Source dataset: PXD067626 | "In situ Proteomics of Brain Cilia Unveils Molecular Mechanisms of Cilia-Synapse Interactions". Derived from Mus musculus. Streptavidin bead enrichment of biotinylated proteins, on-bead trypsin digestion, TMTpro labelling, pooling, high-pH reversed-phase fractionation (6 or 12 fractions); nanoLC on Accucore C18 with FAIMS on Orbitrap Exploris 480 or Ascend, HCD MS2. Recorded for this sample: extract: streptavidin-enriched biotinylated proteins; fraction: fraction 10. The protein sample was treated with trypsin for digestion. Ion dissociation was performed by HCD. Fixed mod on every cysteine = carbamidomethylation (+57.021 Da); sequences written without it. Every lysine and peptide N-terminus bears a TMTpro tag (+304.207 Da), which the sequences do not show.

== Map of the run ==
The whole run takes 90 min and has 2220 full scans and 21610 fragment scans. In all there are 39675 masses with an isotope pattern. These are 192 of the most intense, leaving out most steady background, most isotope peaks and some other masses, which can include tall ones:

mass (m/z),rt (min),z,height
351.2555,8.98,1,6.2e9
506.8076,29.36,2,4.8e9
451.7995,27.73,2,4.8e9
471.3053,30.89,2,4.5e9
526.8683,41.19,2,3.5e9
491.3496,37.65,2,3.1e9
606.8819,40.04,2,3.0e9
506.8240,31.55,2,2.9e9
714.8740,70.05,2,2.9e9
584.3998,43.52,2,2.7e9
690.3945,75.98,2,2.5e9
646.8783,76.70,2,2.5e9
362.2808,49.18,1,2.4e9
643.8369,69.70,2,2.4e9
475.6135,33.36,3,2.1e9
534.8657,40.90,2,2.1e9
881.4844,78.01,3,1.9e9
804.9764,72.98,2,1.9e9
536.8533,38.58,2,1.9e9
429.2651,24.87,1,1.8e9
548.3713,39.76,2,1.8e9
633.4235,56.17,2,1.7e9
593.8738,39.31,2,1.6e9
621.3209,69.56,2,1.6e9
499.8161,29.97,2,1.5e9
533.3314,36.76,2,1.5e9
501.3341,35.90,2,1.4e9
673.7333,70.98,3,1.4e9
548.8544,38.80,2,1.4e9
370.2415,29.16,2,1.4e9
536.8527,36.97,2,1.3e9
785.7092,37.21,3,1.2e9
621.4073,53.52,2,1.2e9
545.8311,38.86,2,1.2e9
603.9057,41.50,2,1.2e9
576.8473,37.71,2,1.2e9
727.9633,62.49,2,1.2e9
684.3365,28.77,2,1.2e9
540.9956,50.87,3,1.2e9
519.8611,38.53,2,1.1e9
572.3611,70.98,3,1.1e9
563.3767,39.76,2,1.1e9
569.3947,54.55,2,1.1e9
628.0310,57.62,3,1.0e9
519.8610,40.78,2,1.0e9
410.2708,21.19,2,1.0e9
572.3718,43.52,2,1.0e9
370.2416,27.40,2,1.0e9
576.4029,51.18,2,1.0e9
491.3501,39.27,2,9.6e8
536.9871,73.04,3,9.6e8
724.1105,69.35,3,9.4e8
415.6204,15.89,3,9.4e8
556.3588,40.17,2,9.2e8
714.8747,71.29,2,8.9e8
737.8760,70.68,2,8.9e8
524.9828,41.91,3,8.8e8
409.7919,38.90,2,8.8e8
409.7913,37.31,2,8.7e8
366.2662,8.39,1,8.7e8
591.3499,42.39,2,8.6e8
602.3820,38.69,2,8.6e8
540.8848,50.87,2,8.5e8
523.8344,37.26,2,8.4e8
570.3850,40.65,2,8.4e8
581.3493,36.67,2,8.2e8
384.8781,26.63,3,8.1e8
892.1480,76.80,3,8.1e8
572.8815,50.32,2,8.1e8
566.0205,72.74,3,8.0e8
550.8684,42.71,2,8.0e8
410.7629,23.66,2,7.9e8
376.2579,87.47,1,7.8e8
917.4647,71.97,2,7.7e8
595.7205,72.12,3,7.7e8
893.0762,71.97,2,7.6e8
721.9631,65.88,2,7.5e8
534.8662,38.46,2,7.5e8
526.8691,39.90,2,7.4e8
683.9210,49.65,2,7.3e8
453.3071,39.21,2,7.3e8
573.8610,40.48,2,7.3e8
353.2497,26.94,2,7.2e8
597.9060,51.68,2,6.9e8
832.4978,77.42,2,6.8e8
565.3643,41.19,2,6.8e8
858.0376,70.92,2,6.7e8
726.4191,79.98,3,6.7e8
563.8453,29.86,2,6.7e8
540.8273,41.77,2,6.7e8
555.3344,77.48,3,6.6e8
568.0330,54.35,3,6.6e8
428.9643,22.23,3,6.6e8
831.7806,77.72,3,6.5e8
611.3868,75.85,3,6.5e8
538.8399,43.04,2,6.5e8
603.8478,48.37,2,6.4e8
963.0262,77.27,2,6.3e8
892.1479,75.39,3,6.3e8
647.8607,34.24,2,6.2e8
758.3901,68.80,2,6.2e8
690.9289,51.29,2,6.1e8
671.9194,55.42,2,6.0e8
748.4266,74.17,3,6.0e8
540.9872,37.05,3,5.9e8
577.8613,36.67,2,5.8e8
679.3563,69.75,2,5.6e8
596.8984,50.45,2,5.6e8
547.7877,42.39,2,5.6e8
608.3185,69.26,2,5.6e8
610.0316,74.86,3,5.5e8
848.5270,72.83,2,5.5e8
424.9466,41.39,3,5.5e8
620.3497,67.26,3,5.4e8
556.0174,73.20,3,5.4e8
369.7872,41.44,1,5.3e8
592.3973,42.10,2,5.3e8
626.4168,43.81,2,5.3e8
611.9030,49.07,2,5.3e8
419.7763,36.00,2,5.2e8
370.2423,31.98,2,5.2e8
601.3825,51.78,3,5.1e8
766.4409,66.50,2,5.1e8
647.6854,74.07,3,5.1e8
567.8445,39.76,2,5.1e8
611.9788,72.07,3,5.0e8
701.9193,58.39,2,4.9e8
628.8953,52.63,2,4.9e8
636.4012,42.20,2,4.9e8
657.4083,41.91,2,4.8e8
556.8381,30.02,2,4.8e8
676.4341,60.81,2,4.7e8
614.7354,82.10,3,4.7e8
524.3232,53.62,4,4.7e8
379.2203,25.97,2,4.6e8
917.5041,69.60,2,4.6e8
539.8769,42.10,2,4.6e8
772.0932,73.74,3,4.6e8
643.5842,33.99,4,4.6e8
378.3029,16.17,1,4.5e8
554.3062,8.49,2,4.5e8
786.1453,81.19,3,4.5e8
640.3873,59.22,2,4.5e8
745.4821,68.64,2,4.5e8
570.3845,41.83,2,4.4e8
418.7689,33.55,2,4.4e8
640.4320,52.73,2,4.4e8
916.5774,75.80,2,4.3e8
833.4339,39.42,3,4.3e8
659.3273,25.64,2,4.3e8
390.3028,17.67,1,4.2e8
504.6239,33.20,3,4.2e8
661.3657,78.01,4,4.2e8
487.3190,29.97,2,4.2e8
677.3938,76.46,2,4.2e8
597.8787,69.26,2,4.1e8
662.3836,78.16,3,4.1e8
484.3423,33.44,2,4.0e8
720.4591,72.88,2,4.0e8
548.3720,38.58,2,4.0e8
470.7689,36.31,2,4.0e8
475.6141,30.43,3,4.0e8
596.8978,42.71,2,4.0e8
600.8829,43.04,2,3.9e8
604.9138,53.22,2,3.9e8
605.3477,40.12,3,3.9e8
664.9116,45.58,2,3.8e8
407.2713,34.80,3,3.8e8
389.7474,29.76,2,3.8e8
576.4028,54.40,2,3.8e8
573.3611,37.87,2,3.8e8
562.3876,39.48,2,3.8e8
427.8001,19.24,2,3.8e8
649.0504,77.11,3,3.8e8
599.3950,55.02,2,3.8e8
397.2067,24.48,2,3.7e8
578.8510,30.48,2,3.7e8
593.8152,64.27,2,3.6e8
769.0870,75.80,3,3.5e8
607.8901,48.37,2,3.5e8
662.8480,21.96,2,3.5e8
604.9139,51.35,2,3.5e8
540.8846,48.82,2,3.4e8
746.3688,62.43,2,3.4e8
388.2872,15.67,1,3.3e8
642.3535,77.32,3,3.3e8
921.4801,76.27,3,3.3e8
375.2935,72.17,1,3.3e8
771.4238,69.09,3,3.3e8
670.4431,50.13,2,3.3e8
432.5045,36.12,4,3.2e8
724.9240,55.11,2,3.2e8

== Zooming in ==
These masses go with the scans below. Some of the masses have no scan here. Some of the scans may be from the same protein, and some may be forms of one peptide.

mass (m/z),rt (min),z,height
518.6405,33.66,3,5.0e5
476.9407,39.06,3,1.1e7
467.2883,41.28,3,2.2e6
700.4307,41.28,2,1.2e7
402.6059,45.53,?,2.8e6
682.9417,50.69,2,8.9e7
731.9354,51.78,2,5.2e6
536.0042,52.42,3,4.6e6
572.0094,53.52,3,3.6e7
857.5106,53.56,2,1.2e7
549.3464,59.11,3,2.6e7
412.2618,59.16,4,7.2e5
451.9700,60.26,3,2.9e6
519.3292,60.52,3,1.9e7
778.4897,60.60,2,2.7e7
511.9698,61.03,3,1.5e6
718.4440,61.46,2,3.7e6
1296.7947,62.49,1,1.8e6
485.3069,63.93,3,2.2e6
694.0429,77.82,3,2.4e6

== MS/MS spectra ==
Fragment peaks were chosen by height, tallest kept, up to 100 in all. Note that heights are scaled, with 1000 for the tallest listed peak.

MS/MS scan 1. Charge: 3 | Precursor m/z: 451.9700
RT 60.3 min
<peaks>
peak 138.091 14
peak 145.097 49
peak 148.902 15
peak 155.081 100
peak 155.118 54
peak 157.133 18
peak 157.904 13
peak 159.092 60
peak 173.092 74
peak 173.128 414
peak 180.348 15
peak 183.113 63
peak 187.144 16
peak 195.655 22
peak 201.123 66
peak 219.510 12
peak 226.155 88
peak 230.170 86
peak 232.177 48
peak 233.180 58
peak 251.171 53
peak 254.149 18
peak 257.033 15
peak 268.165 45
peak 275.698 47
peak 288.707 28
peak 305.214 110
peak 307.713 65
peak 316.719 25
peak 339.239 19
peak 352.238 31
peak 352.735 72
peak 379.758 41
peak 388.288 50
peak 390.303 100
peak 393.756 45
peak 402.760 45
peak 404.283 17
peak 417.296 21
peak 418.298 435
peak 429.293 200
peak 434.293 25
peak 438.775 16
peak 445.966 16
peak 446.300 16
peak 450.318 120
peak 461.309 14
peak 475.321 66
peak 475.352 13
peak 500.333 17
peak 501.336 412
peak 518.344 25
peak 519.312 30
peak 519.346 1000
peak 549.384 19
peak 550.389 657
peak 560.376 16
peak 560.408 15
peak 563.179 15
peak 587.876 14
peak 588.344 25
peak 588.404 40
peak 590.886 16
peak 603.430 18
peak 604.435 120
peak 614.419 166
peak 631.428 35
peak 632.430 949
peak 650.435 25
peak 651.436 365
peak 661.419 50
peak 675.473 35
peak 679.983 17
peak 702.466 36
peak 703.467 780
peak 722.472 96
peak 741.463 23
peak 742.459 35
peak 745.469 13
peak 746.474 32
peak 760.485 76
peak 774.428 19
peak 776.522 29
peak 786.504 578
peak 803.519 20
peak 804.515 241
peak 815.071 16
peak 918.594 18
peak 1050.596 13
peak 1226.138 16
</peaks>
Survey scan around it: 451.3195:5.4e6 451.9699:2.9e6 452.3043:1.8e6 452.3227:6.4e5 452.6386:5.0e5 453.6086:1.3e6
Ion assignments: 550.39 y2 +VK; 275.70 y2++; 651.44 y3 +T; 722.47 y4 +A; 418.30 b1 +I; 519.35 b2 +T; 632.43 b3 +L; 703.47 b4 +A; 804.52 b5 +T; 434.29 y1-NH3; 352.74 y4-H2O++; 918.59 y6-H2O; 501.34 b2-H2O; 614.42 b3-H2O; 786.50 b5-H2O; 390.30 a1; 604.44 a3; 675.47 a4; 776.52 a5; 445.97 precursor-H2O+++; 145.10 AT-CO internal; 155.08 AT-H2O internal; 173.09 AT internal; 173.13 TV-CO internal; 183.11 TV-H2O internal; 201.12 TV internal; 305.21 whole tag; 446.30 precursor-H2O+++ isotope
Best candidate: ITLATVK - high
Source protein: Dual specificity mitogen-activated protein kinase kinase 4 (Map2k4, P47809)

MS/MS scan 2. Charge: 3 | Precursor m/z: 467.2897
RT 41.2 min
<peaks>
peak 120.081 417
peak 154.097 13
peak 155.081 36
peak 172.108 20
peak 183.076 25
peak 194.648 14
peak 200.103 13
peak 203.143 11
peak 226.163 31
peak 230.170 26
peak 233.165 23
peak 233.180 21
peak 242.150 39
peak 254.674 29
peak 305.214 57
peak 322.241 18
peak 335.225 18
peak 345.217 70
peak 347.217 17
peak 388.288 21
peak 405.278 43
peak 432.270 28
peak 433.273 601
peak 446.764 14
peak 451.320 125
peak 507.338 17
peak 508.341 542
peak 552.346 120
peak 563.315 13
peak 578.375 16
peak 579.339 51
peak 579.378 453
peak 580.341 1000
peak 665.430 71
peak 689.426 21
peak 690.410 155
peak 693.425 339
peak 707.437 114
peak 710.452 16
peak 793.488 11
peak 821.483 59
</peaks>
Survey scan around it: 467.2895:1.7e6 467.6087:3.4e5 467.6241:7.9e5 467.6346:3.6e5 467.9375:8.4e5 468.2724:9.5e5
Ion assignments: 451.32 y1 +K; 226.16 y1++; 508.34 y2 +G; 254.67 y2++; 579.38 y3 +A; 707.44 y4 +Q; 433.27 b1 +Q; 580.34 b2 +F; 693.43 b3 +L; 821.48 b4 +Q; 689.43 y4-H2O; 690.41 y4-NH3; 563.32 b2-NH3; 405.28 a1; 552.35 a2; 665.43 a3; 793.49 a4; 172.11 QA-CO internal; 200.10 QA internal; 242.15 LQ internal; 120.08 immonium F; 305.21 whole tag
Best candidate: QFLQAGK - very high
Source protein: Biliverdin reductase A (Blvra, Q9CY64)

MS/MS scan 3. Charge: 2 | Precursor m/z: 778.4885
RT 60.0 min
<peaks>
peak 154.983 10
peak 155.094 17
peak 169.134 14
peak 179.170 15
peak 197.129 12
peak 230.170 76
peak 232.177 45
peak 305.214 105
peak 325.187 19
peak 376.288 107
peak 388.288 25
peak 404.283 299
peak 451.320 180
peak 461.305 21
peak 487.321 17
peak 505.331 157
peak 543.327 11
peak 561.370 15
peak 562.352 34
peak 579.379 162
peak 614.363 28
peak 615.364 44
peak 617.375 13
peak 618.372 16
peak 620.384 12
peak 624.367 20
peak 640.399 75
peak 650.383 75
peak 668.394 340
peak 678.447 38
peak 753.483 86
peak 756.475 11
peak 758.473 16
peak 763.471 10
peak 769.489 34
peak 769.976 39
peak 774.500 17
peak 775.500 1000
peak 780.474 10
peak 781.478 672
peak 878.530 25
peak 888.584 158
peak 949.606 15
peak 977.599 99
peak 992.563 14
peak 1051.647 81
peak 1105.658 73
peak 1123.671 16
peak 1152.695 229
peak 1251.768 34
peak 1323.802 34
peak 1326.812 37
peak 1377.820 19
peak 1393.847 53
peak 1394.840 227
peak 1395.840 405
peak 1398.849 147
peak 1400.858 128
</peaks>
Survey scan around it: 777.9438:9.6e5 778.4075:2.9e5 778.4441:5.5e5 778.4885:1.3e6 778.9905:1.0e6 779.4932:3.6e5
Ion assignments: 451.32 y1 +K; 579.38 y2 +Q; 678.45 y3 +V; 775.50 y4 +P; 888.58 y5 +L; 1051.65 y6 +Y; 1152.70 y7 +T; 404.28 b1 +V; 505.33 b2 +T; 668.39 b3 +Y; 781.48 b4 +L; 878.53 b5 +P; 977.60 b6 +V; 1105.66 b7 +Q; 561.37 y2-H2O; 562.35 y2-NH3; 758.47 y4-NH3; 487.32 b2-H2O; 650.38 b3-H2O; 763.47 b4-H2O; 376.29 a1; 640.40 a3; 753.48 a4; 949.61 a6; 769.49 precursor-H2O++; 769.98 precursor-NH3++; 169.13 PV-CO internal; 197.13 PV internal; 325.19 PVQ internal; 305.21 whole tag
Best candidate: VTYLPVQK - very high
Source protein: Cysteine desulfurase (Nfs1, Q9Z1J3)

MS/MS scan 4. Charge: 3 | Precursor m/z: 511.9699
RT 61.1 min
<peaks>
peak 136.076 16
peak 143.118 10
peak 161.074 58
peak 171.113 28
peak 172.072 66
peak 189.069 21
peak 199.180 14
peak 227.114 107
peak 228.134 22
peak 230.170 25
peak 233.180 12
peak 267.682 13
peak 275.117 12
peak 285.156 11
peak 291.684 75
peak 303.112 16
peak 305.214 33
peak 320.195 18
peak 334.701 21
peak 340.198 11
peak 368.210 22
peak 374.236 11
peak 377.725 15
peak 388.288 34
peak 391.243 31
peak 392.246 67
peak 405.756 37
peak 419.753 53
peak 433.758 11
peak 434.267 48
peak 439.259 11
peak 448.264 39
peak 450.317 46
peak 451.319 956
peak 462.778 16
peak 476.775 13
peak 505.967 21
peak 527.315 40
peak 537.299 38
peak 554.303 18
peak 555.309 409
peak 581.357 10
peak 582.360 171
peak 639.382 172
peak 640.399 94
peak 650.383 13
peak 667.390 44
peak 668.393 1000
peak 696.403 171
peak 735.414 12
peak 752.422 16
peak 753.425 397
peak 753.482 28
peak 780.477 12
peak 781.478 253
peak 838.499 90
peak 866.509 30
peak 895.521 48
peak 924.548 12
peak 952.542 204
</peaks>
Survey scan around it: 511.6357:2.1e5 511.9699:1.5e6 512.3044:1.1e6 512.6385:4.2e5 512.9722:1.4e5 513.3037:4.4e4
Ion assignments: 451.32 y1 +K; 582.36 y2 +M; 291.68 y2++; 639.38 y3 +G; 320.20 y3++; 696.40 y4 +G; 753.43 y5 +G; 866.51 y6 +L; 433.76 y6++; 392.25 b1 +S; 555.31 b2 +Y; 668.39 b3 +L; 781.48 b4 +L; 838.50 b5 +G; 895.52 b6 +G; 952.54 b7 +G; 537.30 b2-H2O; 650.38 b3-H2O; 527.32 a2; 640.40 a3; 753.48 a4; 924.55 a7; 505.97 precursor-H2O+++; 143.12 LG-CO internal; 161.07 GM-CO internal; 171.11 LG internal; 172.07 GGG internal; 189.07 GM internal; 228.13 LGG internal; 285.16 LGGG internal; 303.11 GGGM internal; 136.08 immonium Y; 305.21 whole tag
Best candidate: SYLLGGGMK - very high
Source protein: Tetratricopeptide repeat protein 19, mitochondrial (Ttc19, Q8CC21)

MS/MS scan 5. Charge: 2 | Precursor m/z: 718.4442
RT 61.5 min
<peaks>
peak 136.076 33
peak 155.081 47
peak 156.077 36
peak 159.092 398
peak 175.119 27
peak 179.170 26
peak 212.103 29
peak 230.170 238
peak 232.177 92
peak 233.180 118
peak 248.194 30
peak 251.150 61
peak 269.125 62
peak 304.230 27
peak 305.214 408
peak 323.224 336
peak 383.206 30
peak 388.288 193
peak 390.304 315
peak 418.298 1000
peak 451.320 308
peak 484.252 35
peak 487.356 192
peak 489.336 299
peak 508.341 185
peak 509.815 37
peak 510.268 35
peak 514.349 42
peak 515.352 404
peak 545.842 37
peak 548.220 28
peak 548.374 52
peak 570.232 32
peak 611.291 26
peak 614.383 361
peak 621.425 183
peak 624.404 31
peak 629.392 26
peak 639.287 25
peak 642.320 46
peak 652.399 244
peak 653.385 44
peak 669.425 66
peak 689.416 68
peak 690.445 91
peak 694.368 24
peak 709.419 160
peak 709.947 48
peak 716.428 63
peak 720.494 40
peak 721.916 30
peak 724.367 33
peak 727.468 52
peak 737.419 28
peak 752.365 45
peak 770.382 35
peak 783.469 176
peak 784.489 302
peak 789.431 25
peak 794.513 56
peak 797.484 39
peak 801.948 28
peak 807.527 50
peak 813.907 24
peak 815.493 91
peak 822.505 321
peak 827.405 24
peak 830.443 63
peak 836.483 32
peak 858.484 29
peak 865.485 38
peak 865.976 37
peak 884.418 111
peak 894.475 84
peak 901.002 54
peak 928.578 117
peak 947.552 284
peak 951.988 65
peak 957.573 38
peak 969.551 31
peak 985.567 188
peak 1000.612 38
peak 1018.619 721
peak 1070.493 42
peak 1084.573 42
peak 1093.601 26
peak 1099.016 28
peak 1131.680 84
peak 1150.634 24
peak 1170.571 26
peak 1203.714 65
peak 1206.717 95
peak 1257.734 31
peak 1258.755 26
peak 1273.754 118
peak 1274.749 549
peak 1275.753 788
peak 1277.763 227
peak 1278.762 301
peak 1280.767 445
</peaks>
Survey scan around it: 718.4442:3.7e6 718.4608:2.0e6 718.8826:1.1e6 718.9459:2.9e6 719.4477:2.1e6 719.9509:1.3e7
Ion assignments: no ion series assigned
Best candidate: no reliable match

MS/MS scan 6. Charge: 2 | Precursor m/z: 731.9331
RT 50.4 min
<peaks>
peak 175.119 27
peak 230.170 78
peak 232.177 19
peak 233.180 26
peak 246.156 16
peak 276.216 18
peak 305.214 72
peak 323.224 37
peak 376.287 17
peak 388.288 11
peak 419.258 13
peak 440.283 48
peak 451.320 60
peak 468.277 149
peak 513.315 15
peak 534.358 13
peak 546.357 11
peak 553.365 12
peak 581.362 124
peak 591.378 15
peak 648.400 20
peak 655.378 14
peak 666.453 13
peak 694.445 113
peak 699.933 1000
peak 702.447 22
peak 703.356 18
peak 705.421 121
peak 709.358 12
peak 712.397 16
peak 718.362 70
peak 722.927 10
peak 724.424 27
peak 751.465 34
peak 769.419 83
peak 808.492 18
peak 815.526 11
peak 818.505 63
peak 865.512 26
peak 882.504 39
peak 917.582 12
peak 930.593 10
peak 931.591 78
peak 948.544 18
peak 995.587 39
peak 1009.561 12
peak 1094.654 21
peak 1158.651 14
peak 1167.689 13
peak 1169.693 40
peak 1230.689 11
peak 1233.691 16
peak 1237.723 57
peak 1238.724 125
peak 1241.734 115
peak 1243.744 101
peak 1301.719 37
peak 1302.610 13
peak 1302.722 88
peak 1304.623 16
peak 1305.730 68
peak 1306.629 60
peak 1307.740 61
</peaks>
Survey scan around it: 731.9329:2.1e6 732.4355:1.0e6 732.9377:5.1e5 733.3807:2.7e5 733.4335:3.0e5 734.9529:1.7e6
Ion assignments: 451.32 y1 +K; 655.38 y3 +GM(+15.99); 712.40 y4 +G; 769.42 y5 +G; 882.50 y6 +L; 995.59 y7 +L; 468.28 b1 +Y; 581.36 b2 +L; 694.45 b3 +L; 751.47 b4 +G; 808.49 b5 +G; 865.51 b6 +G; 534.36 y2-CH4SO; 591.38 y3-CH4SO; 648.40 y4-CH4SO; 705.42 y5-CH4SO; 818.51 y6-CH4SO; 931.59 y7-CH4SO; 948.54 b7-CH4SO; 440.28 a1; 553.37 a2; 666.45 a3; 699.93 precursor-CH4SO++; 722.93 precursor-H2O++; 305.21 whole tag
Best candidate: YLLGGGM(+15.99)K - very high
Source protein: Tetratricopeptide repeat protein 19, mitochondrial (Ttc19, Q8CC21)

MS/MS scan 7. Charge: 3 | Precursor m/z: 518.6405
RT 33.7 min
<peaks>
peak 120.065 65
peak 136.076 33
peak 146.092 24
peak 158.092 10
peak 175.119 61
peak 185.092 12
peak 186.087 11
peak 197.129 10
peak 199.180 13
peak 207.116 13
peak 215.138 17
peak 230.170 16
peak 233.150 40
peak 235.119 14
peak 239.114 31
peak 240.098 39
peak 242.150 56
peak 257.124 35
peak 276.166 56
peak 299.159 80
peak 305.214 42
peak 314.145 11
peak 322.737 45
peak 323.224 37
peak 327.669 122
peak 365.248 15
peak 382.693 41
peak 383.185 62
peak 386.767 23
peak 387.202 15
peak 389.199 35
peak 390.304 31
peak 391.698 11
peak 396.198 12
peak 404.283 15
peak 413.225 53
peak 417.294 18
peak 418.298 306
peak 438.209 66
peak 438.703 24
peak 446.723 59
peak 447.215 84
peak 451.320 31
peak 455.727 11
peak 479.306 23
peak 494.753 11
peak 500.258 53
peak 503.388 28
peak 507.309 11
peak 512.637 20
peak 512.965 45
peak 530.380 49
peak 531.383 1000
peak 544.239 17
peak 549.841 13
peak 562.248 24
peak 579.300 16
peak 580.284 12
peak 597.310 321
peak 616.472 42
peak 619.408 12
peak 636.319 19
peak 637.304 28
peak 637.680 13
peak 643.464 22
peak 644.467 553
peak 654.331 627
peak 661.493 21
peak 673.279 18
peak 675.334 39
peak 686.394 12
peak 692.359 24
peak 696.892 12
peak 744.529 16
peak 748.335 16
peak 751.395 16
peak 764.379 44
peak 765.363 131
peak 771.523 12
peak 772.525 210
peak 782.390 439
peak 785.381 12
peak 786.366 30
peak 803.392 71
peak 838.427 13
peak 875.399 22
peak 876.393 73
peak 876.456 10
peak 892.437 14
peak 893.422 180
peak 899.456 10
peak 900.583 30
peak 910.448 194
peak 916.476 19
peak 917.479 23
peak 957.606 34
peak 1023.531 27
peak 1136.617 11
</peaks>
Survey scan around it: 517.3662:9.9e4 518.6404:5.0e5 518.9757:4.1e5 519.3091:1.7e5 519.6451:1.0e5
Ion assignments: 175.12 y1 +R; 276.17 y2 +T; 413.23 y3 +H; 207.12 y3++; 500.26 y4 +S; 597.31 y5 +P; 299.16 y5++; 654.33 y6 +G; 327.67 y6++; 782.39 y7 +Q; 391.70 y7++; 910.45 y8 +Q; 455.73 y8++; 1023.53 y9 +I; 1136.62 y10 +L; 418.30 b1 +L; 531.38 b2 +L; 644.47 b3 +I; 772.53 b4 +Q; 900.58 b5 +Q; 957.61 b6 +G; 158.09 y1-NH3; 396.20 y3-NH3; 579.30 y5-H2O; 580.28 y5-NH3; 636.32 y6-H2O; 637.30 y6-NH3; 764.38 y7-H2O; 765.36 y7-NH3; 382.69 y7-H2O++; 383.19 y7-NH3++; 892.44 y8-H2O; 893.42 y8-NH3; 446.72 y8-H2O++; 447.22 y8-NH3++; 390.30 a1; 503.39 a2; 616.47 a3; 744.53 a4; 512.64 precursor-H2O+++; 512.97 precursor-NH3+++; 185.09 PS internal; 186.09 QG internal; 239.11 HT internal; 242.15 IQ internal; 257.12 QQ internal; 314.15 QQG internal; 305.21 whole tag
Best candidate: LLIQQGPSHTR - very high
Source protein: Ankyrin repeat and SAM domain-containing protein 1A (Anks1a, P59672)

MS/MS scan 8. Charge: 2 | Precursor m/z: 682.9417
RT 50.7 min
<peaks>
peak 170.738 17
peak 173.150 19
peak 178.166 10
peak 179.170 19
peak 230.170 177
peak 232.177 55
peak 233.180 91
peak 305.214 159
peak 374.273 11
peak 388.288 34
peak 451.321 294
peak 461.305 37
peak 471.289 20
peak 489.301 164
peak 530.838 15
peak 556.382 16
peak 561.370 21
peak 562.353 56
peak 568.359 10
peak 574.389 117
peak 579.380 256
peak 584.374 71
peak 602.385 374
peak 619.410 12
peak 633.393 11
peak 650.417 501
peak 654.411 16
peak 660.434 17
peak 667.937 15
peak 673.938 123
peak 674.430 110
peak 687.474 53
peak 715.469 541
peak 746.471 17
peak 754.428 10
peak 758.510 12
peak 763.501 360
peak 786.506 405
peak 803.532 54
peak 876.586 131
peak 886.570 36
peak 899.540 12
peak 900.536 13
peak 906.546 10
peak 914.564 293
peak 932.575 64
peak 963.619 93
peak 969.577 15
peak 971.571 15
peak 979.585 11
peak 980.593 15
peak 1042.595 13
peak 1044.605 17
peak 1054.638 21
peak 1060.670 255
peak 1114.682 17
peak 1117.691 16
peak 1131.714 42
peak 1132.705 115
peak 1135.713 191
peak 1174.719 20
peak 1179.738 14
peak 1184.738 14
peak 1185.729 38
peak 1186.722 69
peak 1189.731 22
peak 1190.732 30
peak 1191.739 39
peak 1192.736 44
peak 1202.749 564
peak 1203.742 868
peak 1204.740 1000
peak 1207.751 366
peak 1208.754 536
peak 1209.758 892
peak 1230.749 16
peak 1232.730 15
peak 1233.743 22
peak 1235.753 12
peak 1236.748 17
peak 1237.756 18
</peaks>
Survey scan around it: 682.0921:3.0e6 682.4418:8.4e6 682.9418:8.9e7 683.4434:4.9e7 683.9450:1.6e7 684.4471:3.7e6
Ion assignments: 451.32 y1 +K; 579.38 y2 +Q; 650.42 y3 +A; 763.50 y4 +L; 876.59 y5 +L; 963.62 y6 +S; 489.30 b2 +PS; 602.39 b3 +L; 715.47 b4 +L; 786.51 b5 +A; 914.56 b6 +Q; 561.37 y2-H2O; 562.35 y2-NH3; 633.39 y3-NH3; 746.47 y4-NH3; 471.29 b2-H2O; 584.37 b3-H2O; 374.27 a1; 461.31 a2; 574.39 a3; 687.47 a4; 758.51 a5; 886.57 a6; 673.94 precursor-H2O++; 674.43 precursor-NH3++; 305.21 whole tag
Best candidate: PSLLAQK - very high
Source protein: AP-2 complex subunit mu (Ap2m1, P84091)

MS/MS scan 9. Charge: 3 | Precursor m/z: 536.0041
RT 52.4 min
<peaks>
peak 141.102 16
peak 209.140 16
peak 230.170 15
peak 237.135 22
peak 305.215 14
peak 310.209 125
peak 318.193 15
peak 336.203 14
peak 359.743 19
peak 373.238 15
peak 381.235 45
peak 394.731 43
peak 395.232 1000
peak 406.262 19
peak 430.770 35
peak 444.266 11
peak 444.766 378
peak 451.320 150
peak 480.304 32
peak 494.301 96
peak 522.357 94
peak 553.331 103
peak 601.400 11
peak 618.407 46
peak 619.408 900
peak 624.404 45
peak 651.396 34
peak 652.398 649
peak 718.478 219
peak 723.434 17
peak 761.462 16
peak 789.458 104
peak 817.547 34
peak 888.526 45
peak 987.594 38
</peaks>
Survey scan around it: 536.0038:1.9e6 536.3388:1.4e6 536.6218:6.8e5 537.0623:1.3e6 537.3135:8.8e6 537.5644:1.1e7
Ion assignments: 451.32 y1 +K; 522.36 y2 +A; 619.41 y3 +P; 310.21 y3++; 718.48 y4 +V; 359.74 y4++; 817.55 y5 +V; 406.26 b1 +T; 553.33 b2 +F; 652.40 b3 +V; 789.46 b4 +H; 395.23 b4++; 888.53 b5 +V; 444.77 b5++; 987.59 b6 +V; 494.30 b6++; 601.40 y3-H2O; 624.40 a3; 761.46 a4; 209.14 VH-CO internal; 237.14 VH internal; 336.20 VHV internal; 305.22 whole tag
Best candidate: TFVHVVPAK - very high
Source protein: Large ribosomal subunit protein bL27m (Mrpl27, Q99N92)

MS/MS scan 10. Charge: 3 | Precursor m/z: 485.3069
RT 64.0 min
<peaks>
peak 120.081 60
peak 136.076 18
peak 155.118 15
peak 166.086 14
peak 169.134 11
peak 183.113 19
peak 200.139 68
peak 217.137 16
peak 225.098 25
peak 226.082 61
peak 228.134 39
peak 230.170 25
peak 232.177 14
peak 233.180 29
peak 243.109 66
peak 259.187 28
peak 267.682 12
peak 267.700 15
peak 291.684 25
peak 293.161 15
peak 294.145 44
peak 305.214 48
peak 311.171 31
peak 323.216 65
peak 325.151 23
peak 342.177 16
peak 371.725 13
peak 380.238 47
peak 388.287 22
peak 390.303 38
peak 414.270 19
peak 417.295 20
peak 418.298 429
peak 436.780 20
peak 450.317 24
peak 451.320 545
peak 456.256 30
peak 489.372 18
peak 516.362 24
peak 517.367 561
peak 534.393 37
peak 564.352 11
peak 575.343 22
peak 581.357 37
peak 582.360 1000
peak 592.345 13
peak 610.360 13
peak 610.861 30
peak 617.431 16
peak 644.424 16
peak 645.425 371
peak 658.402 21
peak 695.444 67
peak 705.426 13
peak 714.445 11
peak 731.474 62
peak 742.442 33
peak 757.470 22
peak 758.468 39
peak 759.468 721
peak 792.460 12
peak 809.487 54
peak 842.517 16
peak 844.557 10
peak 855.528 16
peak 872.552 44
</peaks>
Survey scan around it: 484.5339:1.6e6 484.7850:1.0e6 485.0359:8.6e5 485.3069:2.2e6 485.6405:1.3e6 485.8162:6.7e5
Ion assignments: 451.32 y1 +K; 582.36 y2 +M; 291.68 y2++; 695.44 y3 +I; 809.49 y4 +N; 418.30 b1 +L; 517.37 b2 +V; 645.43 b3 +Q; 759.47 b4 +N; 872.55 b5 +I; 564.35 y2-H2O; 792.46 y4-NH3; 742.44 b4-NH3; 855.53 b5-NH3; 390.30 a1; 489.37 a2; 617.43 a3; 731.47 a4; 844.56 a5; 200.14 VQ-CO internal; 228.13 VQ internal; 243.11 QN internal; 342.18 VQN internal; 305.21 whole tag
Best candidate: LVQNIMK - very high
Source protein: Cysteine desulfurase (Nfs1, Q9Z1J3)

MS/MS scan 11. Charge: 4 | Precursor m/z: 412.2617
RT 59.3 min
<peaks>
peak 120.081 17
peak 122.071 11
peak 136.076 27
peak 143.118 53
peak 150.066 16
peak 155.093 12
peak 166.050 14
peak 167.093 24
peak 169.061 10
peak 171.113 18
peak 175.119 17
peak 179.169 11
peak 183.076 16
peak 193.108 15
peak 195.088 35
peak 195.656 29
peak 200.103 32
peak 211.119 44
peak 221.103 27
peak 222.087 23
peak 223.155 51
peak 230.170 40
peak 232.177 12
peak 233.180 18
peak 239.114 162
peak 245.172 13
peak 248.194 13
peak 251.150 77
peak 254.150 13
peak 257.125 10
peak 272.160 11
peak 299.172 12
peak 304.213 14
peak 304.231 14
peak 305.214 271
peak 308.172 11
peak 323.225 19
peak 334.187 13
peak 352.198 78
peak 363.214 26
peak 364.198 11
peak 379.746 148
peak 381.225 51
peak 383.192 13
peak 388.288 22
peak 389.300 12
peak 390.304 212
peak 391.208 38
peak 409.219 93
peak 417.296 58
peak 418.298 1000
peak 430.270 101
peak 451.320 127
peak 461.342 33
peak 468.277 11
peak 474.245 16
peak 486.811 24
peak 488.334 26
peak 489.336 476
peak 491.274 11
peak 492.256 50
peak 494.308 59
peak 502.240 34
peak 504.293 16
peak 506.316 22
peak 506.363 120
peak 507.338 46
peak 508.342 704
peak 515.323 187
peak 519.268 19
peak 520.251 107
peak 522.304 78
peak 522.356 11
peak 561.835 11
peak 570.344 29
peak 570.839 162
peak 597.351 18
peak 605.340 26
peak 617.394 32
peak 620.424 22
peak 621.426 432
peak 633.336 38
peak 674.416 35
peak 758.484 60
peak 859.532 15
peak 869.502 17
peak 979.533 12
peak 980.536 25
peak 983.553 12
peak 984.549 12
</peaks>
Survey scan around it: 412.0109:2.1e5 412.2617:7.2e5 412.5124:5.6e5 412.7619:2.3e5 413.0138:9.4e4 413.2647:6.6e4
Ion assignments: 451.32 y1 +K; 508.34 y2 +G; 621.43 y3 +L; 758.48 y4 +H; 379.75 y4++; 859.53 y5 +T; 430.27 y5++; 486.81 y6++ +L; 515.32 y7++ +G; 418.30 b1 +L; 489.34 b2 +A; 617.39 b3 +Q; 674.42 b4 +G; 506.32 y7-H2O++; 570.34 y8-H2O++; 570.84 y8-NH3++; 390.30 a1; 461.34 a2; 143.12 GL-CO internal; 171.11 GL internal; 200.10 AQ internal; 211.12 TH-CO internal; 221.10 TH-H2O internal; 223.16 HL-CO internal; 239.11 TH internal; 251.15 HL internal; 254.15 GLT-H2O internal; 257.13 AQG internal; 272.16 GLT internal; 299.17 QGL internal; 308.17 HLG internal; 334.19 LTH-H2O internal; 352.20 LTH internal; 409.22 GLTH internal; 305.21 whole tag
Best candidate: LAQGLTHLGK - very high
Source protein: 26S proteasome non-ATPase regulatory subunit 2 (Psmd2, Q8VDM4)

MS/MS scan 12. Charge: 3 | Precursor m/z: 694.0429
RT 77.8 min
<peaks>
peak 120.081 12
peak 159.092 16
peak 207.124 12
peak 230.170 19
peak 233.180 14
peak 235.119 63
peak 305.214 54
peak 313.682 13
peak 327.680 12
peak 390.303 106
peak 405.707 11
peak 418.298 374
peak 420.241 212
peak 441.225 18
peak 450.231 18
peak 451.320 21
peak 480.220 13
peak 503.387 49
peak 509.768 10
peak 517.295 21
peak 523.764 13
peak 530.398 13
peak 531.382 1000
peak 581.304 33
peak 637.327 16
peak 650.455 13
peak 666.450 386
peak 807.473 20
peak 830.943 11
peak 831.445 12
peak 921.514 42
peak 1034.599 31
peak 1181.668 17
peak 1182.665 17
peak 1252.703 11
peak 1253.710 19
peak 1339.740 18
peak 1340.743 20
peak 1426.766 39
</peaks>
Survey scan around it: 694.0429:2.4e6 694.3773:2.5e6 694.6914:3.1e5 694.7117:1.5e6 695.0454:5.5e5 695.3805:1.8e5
Ion assignments: 581.30 y5; 807.47 y7 +LI; 921.51 y8 +N; 1034.60 y9 +L; 1181.67 y10 +F; 1252.70 y11 +A; 1339.74 y12 +S; 1426.77 y13 +S; 830.94 y15++ +PH; 420.24 b1 +D; 517.30 b2 +P; 327.68 b3++ +H; 450.23 b6++ +SSA; 523.76 b7++ +F; 637.33 b9++ +LN; 405.71 b5-H2O++; 441.23 b6-H2O++; 120.08 immonium F; 305.21 whole tag; 831.45 y15++ isotope; 1182.67 y10 isotope; 1340.74 y12 isotope
Best candidate: DPHSSAFLNLIGYVSR - very high
Source protein: Biliverdin reductase A (Blvra, Q9CY64)

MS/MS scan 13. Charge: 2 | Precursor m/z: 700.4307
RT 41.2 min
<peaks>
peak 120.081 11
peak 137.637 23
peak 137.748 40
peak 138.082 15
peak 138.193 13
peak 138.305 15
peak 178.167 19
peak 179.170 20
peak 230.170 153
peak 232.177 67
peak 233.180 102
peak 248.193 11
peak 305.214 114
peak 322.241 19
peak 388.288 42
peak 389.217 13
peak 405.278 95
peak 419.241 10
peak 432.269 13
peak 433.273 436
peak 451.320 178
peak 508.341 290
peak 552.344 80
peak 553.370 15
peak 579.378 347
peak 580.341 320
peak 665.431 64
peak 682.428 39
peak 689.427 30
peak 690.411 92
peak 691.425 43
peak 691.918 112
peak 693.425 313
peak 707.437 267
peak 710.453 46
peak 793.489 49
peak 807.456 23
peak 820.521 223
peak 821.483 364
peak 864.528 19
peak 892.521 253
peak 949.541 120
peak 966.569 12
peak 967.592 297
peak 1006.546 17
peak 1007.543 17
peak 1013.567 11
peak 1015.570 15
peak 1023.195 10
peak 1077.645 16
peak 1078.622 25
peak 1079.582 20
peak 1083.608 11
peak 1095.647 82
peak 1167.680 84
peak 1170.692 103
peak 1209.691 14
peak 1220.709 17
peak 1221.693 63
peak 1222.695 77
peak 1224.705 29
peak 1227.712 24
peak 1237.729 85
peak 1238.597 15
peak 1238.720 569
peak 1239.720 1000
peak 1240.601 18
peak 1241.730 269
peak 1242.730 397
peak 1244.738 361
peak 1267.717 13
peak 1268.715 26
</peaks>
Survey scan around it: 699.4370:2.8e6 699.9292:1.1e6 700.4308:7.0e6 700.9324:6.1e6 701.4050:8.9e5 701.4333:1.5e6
The same neutral mass as scan 2, in a different charge state and at about the same time. The peaks in common include that scan's b1, b2, b3, b4, y1, y2, y3 and y4.
Ion assignments: 451.32 y1 +K; 508.34 y2 +G; 579.38 y3 +A; 707.44 y4 +Q; 820.52 y5 +L; 967.59 y6 +F; 433.27 b1 +Q; 580.34 b2 +F; 693.43 b3 +L; 821.48 b4 +Q; 892.52 b5 +A; 949.54 b6 +G; 689.43 y4-H2O; 690.41 y4-NH3; 405.28 a1; 552.34 a2; 665.43 a3; 793.49 a4; 864.53 a5; 691.43 precursor-H2O++; 691.92 precursor-NH3++; 389.22 FLQ internal; 120.08 immonium F; 305.21 whole tag
Best candidate: QFLQAGK - very high
Source protein: Biliverdin reductase A (Blvra, Q9CY64)

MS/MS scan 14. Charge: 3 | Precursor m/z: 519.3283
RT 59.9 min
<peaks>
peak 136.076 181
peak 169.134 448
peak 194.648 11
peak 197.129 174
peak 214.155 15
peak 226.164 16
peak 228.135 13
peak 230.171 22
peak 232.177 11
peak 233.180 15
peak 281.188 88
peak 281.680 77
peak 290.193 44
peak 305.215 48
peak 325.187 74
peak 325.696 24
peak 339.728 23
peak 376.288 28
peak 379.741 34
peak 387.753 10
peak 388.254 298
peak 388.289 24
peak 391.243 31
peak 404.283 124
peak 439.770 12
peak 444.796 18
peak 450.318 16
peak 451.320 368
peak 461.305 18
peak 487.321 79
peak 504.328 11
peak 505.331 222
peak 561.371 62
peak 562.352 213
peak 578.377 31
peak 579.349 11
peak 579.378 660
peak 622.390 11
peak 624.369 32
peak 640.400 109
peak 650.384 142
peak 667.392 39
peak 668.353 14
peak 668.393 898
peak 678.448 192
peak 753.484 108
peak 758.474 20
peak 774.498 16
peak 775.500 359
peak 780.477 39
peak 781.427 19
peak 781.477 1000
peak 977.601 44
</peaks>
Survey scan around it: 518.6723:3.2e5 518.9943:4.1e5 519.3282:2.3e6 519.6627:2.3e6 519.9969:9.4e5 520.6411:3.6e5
Same neutral mass as scan 3, in a different charge state and at about the same time. Recurring here: that scan's b2, b3, b4, b6, y1, y2, y3 and y4.
Ion assignments: 451.32 y1 +K; 226.16 y1++; 579.38 y2 +Q; 290.19 y2++; 678.45 y3 +V; 339.73 y3++; 775.50 y4 +P; 388.25 y4++; 444.80 y5++ +L; 404.28 b1 +V; 505.33 b2 +T; 668.39 b3 +Y; 781.48 b4 +L; 977.60 b6 +PV; 561.37 y2-H2O; 562.35 y2-NH3; 281.68 y2-NH3++; 758.47 y4-NH3; 379.74 y4-NH3++; 487.32 b2-H2O; 650.38 b3-H2O; 376.29 a1; 640.40 a3; 753.48 a4; 169.13 PV-CO internal; 197.13 PV internal; 228.14 VQ internal; 325.19 PVQ internal; 136.08 immonium Y; 305.22 whole tag
Best candidate: VTYLPVQK - very high
Source protein: Cysteine desulfurase (Nfs1, Q9Z1J3)

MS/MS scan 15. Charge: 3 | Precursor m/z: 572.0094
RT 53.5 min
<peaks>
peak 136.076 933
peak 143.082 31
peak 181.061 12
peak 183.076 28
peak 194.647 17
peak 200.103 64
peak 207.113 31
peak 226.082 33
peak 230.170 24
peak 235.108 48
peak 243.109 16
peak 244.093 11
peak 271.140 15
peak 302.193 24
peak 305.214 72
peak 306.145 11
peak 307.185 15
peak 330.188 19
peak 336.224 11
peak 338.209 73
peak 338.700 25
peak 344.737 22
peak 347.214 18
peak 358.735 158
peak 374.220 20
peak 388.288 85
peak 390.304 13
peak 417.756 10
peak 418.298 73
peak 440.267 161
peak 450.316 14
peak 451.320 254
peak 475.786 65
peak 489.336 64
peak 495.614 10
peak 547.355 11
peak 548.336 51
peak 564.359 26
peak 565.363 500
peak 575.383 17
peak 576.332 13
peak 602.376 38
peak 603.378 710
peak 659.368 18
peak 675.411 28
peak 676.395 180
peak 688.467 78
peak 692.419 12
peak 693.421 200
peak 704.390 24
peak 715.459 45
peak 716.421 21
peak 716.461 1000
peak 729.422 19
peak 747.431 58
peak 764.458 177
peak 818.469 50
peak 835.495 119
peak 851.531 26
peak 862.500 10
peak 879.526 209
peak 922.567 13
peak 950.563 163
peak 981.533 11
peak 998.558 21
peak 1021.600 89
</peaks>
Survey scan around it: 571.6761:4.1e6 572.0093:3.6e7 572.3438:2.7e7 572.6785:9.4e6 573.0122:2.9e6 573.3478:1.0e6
Ion assignments: 451.32 y1 +K; 565.36 y2 +N; 693.42 y3 +Q; 347.21 y3++; 764.46 y4 +A; 835.50 y5 +A; 998.56 y6 +Y; 418.30 b1 +L; 489.34 b2 +A; 603.38 b3 +N; 716.46 b4 +I; 879.53 b5 +Y; 950.56 b6 +A; 1021.60 b7 +A; 547.36 y2-H2O; 548.34 y2-NH3; 675.41 y3-H2O; 676.40 y3-NH3; 338.70 y3-NH3++; 747.43 y4-NH3; 374.22 y4-NH3++; 818.47 y5-NH3; 981.53 y6-NH3; 862.50 b5-NH3; 390.30 a1; 575.38 a3; 688.47 a4; 851.53 a5; 922.57 a6; 143.08 AA internal; 200.10 AQ internal; 207.11 YA-CO internal; 235.11 YA internal; 243.11 QN internal; 271.14 AAQ internal; 306.15 YAA internal; 136.08 immonium Y; 305.21 whole tag
Best candidate: LANIYAAQNK - very high
Source protein: Tetratricopeptide repeat protein 19, mitochondrial (Ttc19, Q8CC21)

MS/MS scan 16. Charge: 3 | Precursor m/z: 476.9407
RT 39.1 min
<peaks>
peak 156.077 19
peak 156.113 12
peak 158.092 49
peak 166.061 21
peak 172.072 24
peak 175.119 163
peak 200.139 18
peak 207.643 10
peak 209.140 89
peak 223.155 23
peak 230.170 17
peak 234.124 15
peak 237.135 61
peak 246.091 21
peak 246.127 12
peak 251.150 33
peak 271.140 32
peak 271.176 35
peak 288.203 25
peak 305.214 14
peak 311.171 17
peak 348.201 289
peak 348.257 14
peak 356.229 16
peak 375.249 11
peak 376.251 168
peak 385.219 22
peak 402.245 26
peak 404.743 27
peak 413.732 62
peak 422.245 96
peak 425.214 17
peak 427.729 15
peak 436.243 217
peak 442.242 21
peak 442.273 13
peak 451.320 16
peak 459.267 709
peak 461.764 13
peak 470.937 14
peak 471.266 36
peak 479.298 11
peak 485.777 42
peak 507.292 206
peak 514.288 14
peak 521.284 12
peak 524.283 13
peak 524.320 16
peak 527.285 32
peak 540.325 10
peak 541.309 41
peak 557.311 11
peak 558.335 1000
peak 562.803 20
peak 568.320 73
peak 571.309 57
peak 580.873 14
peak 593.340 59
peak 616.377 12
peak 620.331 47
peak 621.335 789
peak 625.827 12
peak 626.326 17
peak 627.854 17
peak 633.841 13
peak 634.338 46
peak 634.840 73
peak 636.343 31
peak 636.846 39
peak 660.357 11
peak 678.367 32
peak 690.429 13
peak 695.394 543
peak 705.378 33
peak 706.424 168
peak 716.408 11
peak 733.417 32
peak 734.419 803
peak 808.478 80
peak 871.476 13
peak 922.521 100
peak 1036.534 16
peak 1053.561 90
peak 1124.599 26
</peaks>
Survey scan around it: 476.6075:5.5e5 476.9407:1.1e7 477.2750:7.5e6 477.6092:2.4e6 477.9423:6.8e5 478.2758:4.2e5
Ion assignments: 175.12 y1 +R; 288.20 y2 +L; 402.25 y3 +N; 459.27 y4 +G; 558.34 y5 +V; 695.39 y6 +H; 348.20 y6++; 808.48 y7 +L; 404.74 y7++; 922.52 y8 +N; 461.76 y8++; 1053.56 y9 +M; 527.29 y9++; 376.25 b1 +A; 507.29 b2 +M; 621.34 b3 +N; 734.42 b4 +L; 871.48 b5 +H; 436.24 b5++; 485.78 b6++ +V; 514.29 b7++ +G; 571.31 b8++ +N; 627.85 b9++ +L; 158.09 y1-NH3; 271.18 y2-NH3; 385.22 y3-NH3; 442.24 y4-NH3; 541.31 y5-NH3; 678.37 y6-NH3; 1036.53 y9-NH3; 716.41 b4-H2O; 427.73 b5-NH3++; 348.26 a1; 479.30 a2; 593.34 a3; 706.42 a4; 470.94 precursor-H2O+++; 471.27 precursor-NH3+++; 172.07 GN internal; 209.14 HV-CO internal; 223.16 LH-CO internal; 237.14 HV internal; 246.09 MN internal; 251.15 LH internal; 271.14 VGN internal; 305.21 whole tag
Best candidate: AMNLHVGNLR - very high
Source protein: Tyrosine-protein phosphatase non-receptor type 23 (Ptpn23, Q6PB44)

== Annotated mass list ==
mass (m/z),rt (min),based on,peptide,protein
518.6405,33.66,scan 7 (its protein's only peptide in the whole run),LLIQQGPSHTR,Anks1a (rests on one peptide)
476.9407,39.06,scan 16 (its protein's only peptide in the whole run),AMNLHVGNLR,Ptpn23 (rests on one peptide)
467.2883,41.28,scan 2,QFLQAGK,Blvra
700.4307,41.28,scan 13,QFLQAGK,Blvra
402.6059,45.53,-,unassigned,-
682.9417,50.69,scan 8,PSLLAQK,Ap2m1
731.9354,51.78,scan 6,YLLGGGM(+15.99)K,Ttc19
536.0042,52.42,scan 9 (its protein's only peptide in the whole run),TFVHVVPAK,Mrpl27 (rests on one peptide)
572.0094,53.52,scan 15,LANIYAAQNK,Ttc19
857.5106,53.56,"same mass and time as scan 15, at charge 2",LANIYAAQNK,Ttc19
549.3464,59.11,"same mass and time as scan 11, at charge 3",LAQGLTHLGK,Psmd2
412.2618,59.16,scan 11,LAQGLTHLGK,Psmd2
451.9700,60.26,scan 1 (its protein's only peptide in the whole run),ITLATVK,Map2k4 (rests on one peptide)
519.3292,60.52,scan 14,VTYLPVQK,Nfs1
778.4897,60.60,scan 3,VTYLPVQK,Nfs1
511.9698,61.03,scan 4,SYLLGGGMK,Ttc19
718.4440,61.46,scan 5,unassigned,-
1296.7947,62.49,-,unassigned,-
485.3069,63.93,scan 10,LVQNIMK,Nfs1
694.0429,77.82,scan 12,DPHSSAFLNLIGYVSR,Blvra

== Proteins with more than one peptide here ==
- Scans 2, 12 and 13: 2 peptides of Biliverdin reductase A (Blvra, Q9CY64). These scans cover residues 29-44 and 85-91 of its 295 residues.
- Scans 3, 10 and 14: 2 peptides of Cysteine desulfurase (Nfs1, Q9Z1J3). These scans cover residues 175-182 and 331-337 of its 459 residues.
- Scans 4, 6 and 15: 3 peptides of Tetratricopeptide repeat protein 19, mitochondrial (Ttc19, Q8CC21). These scans cover residues 155-163 and 176-185 of its 365 residues.